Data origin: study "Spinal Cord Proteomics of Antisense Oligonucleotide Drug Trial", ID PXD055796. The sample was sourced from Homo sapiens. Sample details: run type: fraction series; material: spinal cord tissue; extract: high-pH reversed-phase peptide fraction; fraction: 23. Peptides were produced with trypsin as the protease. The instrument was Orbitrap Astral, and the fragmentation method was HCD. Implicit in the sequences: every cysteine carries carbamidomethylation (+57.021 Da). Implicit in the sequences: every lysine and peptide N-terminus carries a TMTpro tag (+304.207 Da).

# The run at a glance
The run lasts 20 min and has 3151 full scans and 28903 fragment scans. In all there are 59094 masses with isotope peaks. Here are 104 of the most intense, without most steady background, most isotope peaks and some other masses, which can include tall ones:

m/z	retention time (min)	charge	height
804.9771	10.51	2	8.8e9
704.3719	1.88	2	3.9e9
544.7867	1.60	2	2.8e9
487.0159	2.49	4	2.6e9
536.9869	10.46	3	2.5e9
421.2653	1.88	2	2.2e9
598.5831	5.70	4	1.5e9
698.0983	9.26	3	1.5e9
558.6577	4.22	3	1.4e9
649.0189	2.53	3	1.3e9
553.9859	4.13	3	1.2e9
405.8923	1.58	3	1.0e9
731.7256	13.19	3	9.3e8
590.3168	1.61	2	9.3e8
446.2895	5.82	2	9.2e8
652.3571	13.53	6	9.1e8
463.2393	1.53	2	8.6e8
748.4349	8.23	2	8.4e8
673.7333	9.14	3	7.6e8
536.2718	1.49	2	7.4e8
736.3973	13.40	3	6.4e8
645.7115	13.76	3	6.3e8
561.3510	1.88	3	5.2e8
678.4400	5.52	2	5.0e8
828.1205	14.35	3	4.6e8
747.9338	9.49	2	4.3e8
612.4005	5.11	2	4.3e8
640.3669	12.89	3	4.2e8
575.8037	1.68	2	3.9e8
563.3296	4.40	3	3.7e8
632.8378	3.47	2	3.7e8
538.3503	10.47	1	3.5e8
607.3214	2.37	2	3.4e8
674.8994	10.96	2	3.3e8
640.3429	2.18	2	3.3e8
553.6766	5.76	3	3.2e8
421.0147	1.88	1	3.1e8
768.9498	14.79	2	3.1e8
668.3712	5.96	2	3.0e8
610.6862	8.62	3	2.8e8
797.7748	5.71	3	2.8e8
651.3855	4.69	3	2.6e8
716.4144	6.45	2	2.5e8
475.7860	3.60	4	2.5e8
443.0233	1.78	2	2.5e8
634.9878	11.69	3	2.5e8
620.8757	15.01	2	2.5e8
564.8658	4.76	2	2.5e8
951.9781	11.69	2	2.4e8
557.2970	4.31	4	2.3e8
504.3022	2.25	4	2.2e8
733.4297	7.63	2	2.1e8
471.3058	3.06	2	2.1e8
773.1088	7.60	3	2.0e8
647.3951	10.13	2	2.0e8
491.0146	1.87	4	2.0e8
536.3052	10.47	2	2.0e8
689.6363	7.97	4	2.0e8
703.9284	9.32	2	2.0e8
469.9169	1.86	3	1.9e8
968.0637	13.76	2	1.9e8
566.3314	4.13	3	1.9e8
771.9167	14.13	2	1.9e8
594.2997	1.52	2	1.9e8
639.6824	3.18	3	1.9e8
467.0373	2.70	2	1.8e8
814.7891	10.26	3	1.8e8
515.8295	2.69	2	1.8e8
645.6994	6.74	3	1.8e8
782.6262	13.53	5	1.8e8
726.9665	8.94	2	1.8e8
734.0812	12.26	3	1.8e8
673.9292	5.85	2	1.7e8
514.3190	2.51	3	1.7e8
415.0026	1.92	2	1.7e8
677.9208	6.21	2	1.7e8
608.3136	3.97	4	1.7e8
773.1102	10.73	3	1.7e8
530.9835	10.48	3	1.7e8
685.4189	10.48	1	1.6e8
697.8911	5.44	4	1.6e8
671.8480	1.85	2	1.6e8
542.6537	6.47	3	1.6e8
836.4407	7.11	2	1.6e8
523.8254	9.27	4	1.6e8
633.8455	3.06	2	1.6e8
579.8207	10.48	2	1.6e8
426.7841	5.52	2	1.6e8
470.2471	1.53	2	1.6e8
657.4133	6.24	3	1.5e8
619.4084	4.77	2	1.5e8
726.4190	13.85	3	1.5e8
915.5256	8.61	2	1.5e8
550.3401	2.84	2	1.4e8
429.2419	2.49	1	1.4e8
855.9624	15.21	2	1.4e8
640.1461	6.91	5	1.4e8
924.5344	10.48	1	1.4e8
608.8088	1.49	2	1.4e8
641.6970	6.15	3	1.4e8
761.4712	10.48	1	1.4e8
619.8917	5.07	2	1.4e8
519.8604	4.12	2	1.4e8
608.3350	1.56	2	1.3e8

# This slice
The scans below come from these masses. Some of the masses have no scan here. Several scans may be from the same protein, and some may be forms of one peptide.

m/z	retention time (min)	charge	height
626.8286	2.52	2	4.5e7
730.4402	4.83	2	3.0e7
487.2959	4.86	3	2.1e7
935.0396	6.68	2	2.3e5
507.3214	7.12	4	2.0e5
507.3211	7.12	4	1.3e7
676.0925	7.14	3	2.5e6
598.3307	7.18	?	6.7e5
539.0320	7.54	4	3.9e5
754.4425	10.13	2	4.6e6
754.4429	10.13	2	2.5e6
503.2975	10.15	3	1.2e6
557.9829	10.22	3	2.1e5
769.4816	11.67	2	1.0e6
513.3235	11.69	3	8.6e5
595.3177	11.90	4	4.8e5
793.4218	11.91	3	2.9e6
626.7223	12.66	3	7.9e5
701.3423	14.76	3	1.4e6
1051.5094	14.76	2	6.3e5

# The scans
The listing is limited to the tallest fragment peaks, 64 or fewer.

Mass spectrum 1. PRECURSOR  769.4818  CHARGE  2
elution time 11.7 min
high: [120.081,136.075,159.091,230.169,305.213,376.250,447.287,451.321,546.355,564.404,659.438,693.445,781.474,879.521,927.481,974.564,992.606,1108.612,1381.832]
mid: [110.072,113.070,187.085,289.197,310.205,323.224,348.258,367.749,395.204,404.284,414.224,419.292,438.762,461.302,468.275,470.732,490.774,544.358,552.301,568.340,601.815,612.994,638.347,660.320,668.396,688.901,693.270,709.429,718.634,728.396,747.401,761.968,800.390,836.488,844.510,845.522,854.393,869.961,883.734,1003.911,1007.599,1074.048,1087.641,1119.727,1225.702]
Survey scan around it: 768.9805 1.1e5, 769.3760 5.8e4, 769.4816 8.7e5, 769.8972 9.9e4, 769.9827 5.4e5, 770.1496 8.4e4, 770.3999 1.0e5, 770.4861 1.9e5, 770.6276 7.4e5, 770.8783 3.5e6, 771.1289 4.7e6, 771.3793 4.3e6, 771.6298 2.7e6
Matched peaks: y1 +K (451.321) | y2 +L (564.404) | y3 +E (693.445) | y4 +W (879.521) | y5 +L (992.606) | b1 +A (376.250) | b2 +A (447.287) | b3 +V (546.355) | b4 +L (659.438) | b5 +W (845.522) | b6 +E (974.564) | b7 +L (1087.641) | a1 (348.258) | a2 (419.292) | W immonium (159.091) | tag ion (305.213)
Suggested sequence: AAVLWELK
Estimated probability: 99%

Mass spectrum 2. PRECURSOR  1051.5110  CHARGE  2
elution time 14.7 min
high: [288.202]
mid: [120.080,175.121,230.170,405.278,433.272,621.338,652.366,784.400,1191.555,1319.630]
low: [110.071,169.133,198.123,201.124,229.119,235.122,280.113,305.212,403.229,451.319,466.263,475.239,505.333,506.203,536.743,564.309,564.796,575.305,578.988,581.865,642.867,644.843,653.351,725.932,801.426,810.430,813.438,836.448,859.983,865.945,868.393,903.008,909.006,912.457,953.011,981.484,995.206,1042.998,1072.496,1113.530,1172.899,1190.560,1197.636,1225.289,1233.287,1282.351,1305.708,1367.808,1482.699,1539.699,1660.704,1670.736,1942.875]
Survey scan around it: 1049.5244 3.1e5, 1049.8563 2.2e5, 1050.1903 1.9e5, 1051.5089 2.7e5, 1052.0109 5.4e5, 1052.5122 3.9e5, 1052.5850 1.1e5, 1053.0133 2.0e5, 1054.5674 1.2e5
Matched peaks: y1 +R (175.121) | y2 +L (288.202) | y3 +D (403.229) | y9 (1190.560) | b1 +Q (433.272) | b2 +M (564.309) | b3 +G (621.338) | b4 +Y (784.400) | b5 +Q (912.457) | b6 +C (1072.496) | a1 (405.278) | parent-NH3++ (1042.998) | int DL-CO (201.124) | int DL (229.119) | F immonium (120.080) | tag ion (305.212)
Suggested sequence: QMGYQCFVSFFDLR
Estimated probability: 99%

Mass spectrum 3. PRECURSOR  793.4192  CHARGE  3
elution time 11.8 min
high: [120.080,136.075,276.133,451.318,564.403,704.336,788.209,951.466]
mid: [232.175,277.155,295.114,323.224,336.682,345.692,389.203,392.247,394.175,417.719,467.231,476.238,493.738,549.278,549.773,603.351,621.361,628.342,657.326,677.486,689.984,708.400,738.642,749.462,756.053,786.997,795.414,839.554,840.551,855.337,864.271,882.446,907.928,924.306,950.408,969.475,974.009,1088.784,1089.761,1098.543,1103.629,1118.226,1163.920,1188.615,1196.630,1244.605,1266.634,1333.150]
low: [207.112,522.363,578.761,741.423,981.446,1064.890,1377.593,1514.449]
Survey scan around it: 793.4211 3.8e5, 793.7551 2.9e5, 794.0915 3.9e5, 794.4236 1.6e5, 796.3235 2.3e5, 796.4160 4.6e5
Matched peaks: y1 +K (451.318) | y2 +L (564.403) | y3 +L (677.486) | y4 +Y (840.551) | b1 +S (392.247) | b5 (795.414) | b6 +S (882.446) | b7 +S (969.475) | b9 +FQ (1244.605) | b7-H2O (951.466) | b8-H2O (1098.543) | int FQ (276.133) | int YL (277.155) | F immonium (120.080) | Y immonium (136.075)
Suggested sequence: SQTSSSSFQYMYLLK
Estimated probability: 99%

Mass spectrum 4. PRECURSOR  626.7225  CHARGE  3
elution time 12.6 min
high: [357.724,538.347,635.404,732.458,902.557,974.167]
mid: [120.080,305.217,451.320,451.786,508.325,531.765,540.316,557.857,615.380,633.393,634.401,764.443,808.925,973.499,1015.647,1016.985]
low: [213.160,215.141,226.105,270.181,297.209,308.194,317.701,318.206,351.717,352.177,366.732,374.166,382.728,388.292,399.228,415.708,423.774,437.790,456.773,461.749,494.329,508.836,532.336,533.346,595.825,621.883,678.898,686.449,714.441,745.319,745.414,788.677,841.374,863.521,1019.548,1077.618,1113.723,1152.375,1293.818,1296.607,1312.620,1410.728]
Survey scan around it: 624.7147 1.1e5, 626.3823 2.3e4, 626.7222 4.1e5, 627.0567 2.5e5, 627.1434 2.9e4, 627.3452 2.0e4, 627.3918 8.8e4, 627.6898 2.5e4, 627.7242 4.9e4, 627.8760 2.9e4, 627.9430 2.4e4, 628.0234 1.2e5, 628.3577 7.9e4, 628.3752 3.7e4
Matched peaks: y1 +K (451.320) | y2 +S (538.347) | y3 +P (635.404) | y3++ (318.206) | y4 +E (764.443) | y4++ (382.728) | y5 +V (863.521) | b2 +VQ (532.336) | b3 +T (633.393) | b4 +V (732.458) | b6 +LG (902.557) | b7 +L (1015.647) | b3-H2O (615.380) | b4-H2O (714.441) | int VL (213.160) | int VLG (270.181) | tag ion (305.217)
Suggested sequence: VQTVLGLVEPSK
Estimated probability: 99%

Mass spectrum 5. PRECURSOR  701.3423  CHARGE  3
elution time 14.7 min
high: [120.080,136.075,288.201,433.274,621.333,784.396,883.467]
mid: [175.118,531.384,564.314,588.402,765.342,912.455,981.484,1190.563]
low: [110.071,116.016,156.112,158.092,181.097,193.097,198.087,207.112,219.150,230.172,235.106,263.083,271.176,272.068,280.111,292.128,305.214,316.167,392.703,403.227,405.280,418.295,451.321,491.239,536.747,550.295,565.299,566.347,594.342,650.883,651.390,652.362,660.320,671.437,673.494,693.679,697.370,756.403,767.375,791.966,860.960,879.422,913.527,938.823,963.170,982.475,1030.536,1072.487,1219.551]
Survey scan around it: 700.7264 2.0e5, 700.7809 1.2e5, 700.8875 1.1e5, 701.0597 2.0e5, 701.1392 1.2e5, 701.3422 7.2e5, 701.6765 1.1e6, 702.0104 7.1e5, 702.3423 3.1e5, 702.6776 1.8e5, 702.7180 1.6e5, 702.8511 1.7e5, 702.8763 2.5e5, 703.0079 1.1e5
The same neutral mass as scan 2, in a different charge state and at about the same time. Shared peaks include scan 2's b3, b4, b5, b6, y1, y2, y3 and y9.
Matched peaks: y1 +R (175.118) | y2 +L (288.201) | y3 +D (403.227) | y4 +F (550.295) | y5 +F (697.370) | y6++ +S (392.703) | y7 +V (883.467) | y8 +F (1030.536) | y9 +C (1190.563) | b1 +Q (433.274) | b2 +M (564.314) | b3 +G (621.333) | b4 +Y (784.396) | b5 +Q (912.455) | b6 +C (1072.487) | b7 +F (1219.551) | y1-NH3 (158.092) | y2-NH3 (271.176) | b4-NH3 (767.375) | a1 (405.280) | a4 (756.403) | int SF-CO (207.112) | int SF (235.106) | int YQ (292.128) | F immonium (120.080) | Y immonium (136.075) | tag ion (305.214)
Suggested sequence: QMGYQCFVSFFDLR
Estimated probability: 99%

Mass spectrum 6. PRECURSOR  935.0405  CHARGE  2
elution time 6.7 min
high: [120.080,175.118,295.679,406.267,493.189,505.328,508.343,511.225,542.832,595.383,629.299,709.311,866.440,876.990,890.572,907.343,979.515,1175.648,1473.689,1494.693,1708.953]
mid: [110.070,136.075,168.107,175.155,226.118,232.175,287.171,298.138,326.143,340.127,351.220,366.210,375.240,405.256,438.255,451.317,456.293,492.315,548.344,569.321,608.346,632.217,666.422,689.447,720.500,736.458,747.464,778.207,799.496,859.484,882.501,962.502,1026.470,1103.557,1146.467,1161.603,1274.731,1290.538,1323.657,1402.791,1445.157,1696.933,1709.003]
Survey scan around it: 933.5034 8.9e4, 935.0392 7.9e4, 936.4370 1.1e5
Matched peaks: y1 +K (451.317) | y2 +G (508.343) | y3 +S (595.383) | y6 +PVV (890.572) | b1 +T (406.267) | b2 +V (505.328) | b5 +SCN (866.440) | b6 +I (979.515) | b8 +PV (1175.648) | b9 +V (1274.731) | b6-NH3 (962.502)
Suggested sequence: TVSCNIPVVSGK
Estimated probability: 99%

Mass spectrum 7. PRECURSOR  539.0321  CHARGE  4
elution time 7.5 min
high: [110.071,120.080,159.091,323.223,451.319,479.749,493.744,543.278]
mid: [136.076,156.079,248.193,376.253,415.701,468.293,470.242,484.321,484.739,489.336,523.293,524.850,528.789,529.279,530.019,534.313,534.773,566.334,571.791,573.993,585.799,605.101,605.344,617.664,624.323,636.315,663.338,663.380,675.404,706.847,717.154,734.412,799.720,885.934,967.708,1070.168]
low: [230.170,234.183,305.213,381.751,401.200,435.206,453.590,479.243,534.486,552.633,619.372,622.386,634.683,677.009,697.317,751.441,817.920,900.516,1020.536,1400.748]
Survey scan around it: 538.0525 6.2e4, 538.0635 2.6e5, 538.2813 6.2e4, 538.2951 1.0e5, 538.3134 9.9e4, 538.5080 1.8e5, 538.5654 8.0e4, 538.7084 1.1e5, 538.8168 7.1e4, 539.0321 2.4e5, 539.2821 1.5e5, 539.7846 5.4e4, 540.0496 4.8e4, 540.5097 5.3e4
Matched peaks: y1 +K (451.319) | y3 +NW (751.441) | b5++ (415.701) | b7++ +GV (493.744) | b8++ +V (543.278) | b9++ +W (636.315) | y3-NH3 (734.412) | b6-H2O++ (435.206) | b7-H2O++ (484.739) | parent-NH3++++ (534.773) | H immonium (110.071) | W immonium (159.091) | tag ion (305.213)
Suggested sequence: HGTDDGVVWMNWK
Estimated probability: 99%

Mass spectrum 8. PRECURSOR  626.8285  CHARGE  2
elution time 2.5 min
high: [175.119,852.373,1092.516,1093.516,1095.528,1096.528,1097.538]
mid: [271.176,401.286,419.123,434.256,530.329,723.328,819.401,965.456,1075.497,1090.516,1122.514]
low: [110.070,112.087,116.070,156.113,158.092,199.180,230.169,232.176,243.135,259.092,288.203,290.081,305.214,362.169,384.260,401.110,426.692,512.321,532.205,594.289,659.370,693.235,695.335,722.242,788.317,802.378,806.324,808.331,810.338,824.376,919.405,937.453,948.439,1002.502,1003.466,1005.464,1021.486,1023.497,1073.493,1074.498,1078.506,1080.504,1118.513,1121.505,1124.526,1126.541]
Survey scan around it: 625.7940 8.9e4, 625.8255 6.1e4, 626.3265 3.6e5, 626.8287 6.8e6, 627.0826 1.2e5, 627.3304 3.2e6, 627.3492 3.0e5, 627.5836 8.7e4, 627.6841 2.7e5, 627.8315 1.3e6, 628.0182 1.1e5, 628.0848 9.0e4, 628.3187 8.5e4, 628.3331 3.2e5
Matched peaks: y1 +R (175.119) | y2 +I (288.203) | y3 +I (401.286) | y4 +E (530.329) | y5 +E (659.370) | y6 +C (819.401) | b1 +E (434.256) | b2 +C (594.289) | b3 +E (723.328) | b4 +E (852.373) | b5 +I (965.456) | y1-NH3 (158.092) | y2-NH3 (271.176) | y3-NH3 (384.260) | y4-H2O (512.321) | y6-NH3 (802.378) | a3 (695.335) | a4 (824.376) | int CEE-H2O (401.110) | int CEE (419.123) | int CEEI (532.205) | R-NH3 immonium (112.087) | tag ion (305.214)
Suggested sequence: ECEEIIR
Estimated probability: 99%

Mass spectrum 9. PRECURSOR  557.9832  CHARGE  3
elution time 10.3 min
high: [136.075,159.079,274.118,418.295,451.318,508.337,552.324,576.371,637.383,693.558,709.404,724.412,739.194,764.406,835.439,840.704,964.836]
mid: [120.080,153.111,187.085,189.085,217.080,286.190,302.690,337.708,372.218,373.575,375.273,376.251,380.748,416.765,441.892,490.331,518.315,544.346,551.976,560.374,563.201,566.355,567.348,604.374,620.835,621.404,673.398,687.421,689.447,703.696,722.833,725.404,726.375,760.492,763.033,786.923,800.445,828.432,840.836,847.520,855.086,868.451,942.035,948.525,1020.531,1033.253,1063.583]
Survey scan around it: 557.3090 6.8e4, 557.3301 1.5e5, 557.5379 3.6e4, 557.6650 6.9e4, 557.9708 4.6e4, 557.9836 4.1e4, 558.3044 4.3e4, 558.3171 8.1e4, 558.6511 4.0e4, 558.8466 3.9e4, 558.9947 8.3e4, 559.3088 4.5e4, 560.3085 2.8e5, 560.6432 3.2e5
Matched peaks: y1 +K (451.318) | y2 +G (508.337) | y3 +E (637.383) | y4 +S (724.412) | b1 +L (418.295) | b2 +W (604.374) | b3 +C (764.406) | b4 +A (835.439) | b5 +L (948.525) | y2-H2O (490.331) | parent-H2O+++ (551.976)
Suggested sequence: LWCALSEGK
Estimated probability: 99%

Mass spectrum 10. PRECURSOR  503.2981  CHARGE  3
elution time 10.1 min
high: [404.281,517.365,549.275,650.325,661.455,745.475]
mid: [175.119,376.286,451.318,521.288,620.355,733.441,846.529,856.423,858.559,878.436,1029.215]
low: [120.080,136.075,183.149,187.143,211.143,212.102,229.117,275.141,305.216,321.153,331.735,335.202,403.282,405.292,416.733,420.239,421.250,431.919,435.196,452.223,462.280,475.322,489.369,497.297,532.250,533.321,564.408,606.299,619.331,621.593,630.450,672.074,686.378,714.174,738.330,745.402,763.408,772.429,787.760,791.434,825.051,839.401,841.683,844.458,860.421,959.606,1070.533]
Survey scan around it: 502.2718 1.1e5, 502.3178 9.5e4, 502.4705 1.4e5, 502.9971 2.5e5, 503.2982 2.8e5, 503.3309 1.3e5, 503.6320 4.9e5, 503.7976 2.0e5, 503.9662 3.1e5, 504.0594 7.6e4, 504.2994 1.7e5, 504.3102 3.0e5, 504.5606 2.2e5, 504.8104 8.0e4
Matched peaks: y1 +R (175.119) | y3 +NY (452.223) | y4 +P (549.275) | y4++ (275.141) | y5 +T (650.325) | y6 +L (763.408) | y7 +D (878.436) | b1 +V (404.281) | b2 +I (517.365) | b3 +L (630.450) | b4 +D (745.475) | b5 +L (858.559) | b6 +T (959.606) | y2-NH3 (321.153) | y3-NH3 (435.196) | y4-NH3 (532.250) | y6-H2O (745.402) | y7-H2O (860.421) | a1 (376.286) | a2 (489.369) | parent-H2O+++ (497.297) | int PN (212.102) | int LD (229.117) | Y immonium (136.075) | tag ion (305.216)
Suggested sequence: VILDLTPNYR
Estimated probability: 99%

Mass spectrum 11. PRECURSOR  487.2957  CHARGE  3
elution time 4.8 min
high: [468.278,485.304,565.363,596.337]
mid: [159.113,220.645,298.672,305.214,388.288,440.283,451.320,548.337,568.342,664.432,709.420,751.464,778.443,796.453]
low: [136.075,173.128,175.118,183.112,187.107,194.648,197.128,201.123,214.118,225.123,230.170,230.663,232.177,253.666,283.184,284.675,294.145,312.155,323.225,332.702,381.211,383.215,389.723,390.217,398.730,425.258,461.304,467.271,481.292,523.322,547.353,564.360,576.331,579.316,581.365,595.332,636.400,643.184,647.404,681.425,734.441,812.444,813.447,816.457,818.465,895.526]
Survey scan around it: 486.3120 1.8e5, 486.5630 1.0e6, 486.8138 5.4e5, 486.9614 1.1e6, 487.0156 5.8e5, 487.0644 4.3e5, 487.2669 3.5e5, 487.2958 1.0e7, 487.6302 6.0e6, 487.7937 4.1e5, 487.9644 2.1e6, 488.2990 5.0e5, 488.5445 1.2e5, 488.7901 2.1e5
Matched peaks: y1 +K (451.320) | y2 +N (565.363) | y2++ (283.184) | y3 +V (664.432) | y4 +S (751.464) | b1 +Y (468.278) | b2 +Q (596.337) | b3 +I (709.420) | b4 +S (796.453) | b5 +V (895.526) | y2-H2O (547.353) | y2-NH3 (548.337) | y3-NH3 (647.404) | y4-NH3 (734.441) | b2-NH3 (579.316) | b4-H2O (778.443) | a1 (440.283) | a2 (568.342) | a3 (681.425) | parent-H2O+++ (481.292) | int SV-CO (159.113) | int IS-CO (173.128) | int IS-H2O (183.112) | int SV (187.107) | int IS (201.123) | int VN (214.118) | Y immonium (136.075) | tag ion (305.214)
Suggested sequence: YQISVNK
Estimated probability: 99%

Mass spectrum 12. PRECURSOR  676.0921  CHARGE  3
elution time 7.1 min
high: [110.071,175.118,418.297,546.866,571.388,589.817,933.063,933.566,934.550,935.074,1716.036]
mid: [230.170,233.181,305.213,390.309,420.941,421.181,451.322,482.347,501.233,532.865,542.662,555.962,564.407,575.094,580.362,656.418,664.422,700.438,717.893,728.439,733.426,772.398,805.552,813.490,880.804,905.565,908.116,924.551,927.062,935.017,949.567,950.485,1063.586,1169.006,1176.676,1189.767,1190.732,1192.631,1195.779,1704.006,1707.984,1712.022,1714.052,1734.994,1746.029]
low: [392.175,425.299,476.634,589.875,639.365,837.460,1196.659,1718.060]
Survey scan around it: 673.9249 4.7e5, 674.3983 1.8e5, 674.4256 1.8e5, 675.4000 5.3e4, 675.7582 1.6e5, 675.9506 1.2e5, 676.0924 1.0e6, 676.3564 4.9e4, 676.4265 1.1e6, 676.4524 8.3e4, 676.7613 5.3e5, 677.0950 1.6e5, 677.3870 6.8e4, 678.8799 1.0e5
Matched peaks: y1 +R (175.118) | y5 (571.388) | y6 +E (700.438) | y8 +PH (934.550) | y9 +E (1063.586) | y10 +L (1176.676) | b1 +L (418.297) | b3++ +KL (482.347) | b4++ +E (546.866) | b5 +P (1189.767) | b7++ +HE (728.439) | b9++ +GL (813.490) | a1 (390.309) | int PHEG (421.181) | H immonium (110.071) | tag ion (305.213)
Suggested sequence: LKLEPHEGLLLR
Estimated probability: 99%

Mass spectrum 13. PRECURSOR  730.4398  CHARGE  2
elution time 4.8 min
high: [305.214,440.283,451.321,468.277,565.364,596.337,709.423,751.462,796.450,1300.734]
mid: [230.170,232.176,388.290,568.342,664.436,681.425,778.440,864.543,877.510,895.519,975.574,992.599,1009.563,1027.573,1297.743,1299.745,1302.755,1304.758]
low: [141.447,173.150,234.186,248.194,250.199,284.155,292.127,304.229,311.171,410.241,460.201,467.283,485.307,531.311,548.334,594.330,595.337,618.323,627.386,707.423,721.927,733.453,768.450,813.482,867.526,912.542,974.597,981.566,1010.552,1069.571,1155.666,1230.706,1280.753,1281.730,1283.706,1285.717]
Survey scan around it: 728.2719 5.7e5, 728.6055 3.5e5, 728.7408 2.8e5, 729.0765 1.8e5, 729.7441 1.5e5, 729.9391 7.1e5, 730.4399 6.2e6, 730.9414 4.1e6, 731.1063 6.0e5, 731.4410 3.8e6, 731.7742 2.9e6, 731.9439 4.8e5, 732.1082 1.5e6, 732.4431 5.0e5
The same neutral mass as scan 11, in a different charge state and at about the same time. The peaks in common include that scan's b2, b3, b4, b5, y1, y2, y3 and y4.
Matched peaks: y1 +K (451.321) | y2 +N (565.364) | y3 +V (664.436) | y4 +S (751.462) | y5 +I (864.543) | y6 +Q (992.599) | b1 +Y (468.277) | b2 +Q (596.337) | b3 +I (709.423) | b4 +S (796.450) | b5 +V (895.519) | b6 +N (1009.563) | y2-NH3 (548.334) | y4-H2O (733.453) | y6-H2O (974.597) | y6-NH3 (975.574) | b4-H2O (778.440) | b5-H2O (877.510) | a1 (440.283) | a2 (568.342) | a3 (681.425) | a5 (867.526) | a6 (981.566) | parent-NH3++ (721.927) | tag ion (305.214)
Suggested sequence: YQISVNK
Estimated probability: 99%

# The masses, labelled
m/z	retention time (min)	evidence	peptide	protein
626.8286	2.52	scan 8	ECEEIIR	FGB
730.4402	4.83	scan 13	YQISVNK	FGB
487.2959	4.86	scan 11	YQISVNK	FGB
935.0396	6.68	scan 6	TVSCNIPVVSGK	FGB
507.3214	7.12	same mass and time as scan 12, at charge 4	LKLEPHEGLLLR	SLC3A2
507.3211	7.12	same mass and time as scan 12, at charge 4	LKLEPHEGLLLR	SLC3A2
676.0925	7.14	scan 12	LKLEPHEGLLLR	SLC3A2
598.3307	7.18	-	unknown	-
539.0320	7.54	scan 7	HGTDDGVVWMNWK	FGB
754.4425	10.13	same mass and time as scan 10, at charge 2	VILDLTPNYR	SLC3A2
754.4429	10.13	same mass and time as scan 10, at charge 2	VILDLTPNYR	SLC3A2
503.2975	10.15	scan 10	VILDLTPNYR	SLC3A2
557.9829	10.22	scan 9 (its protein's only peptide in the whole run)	LWCALSEGK	DENND3 (rests on one peptide)
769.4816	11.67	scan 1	AAVLWELK	ADH1A (or a close relative)
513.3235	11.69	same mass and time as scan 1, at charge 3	AAVLWELK	ADH1A (or a close relative)
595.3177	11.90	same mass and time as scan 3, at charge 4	SQTSSSSFQYMYLLK	FGB
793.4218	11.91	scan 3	SQTSSSSFQYMYLLK	FGB
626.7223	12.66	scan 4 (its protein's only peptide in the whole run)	VQTVLGLVEPSK	PTER (rests on one peptide)
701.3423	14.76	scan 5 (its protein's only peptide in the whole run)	QMGYQCFVSFFDLR	EIF3I (rests on one peptide)
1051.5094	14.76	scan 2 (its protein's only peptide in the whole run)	QMGYQCFVSFFDLR	EIF3I (rests on one peptide)

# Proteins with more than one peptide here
- Scans 3, 6, 7, 8, 11 and 13: 5 peptides of Fibrinogen beta chain (FGB, P02675). These scans cover residues 138-152, 228-246, 368-374 and 459-471 of its 491 residues.
- Scans 10 and 12: 2 peptides of Amino acid transporter heavy chain SLC3A2 (SLC3A2, P08195). These scans cover residues 304-313 and 614-625 of its 630 residues.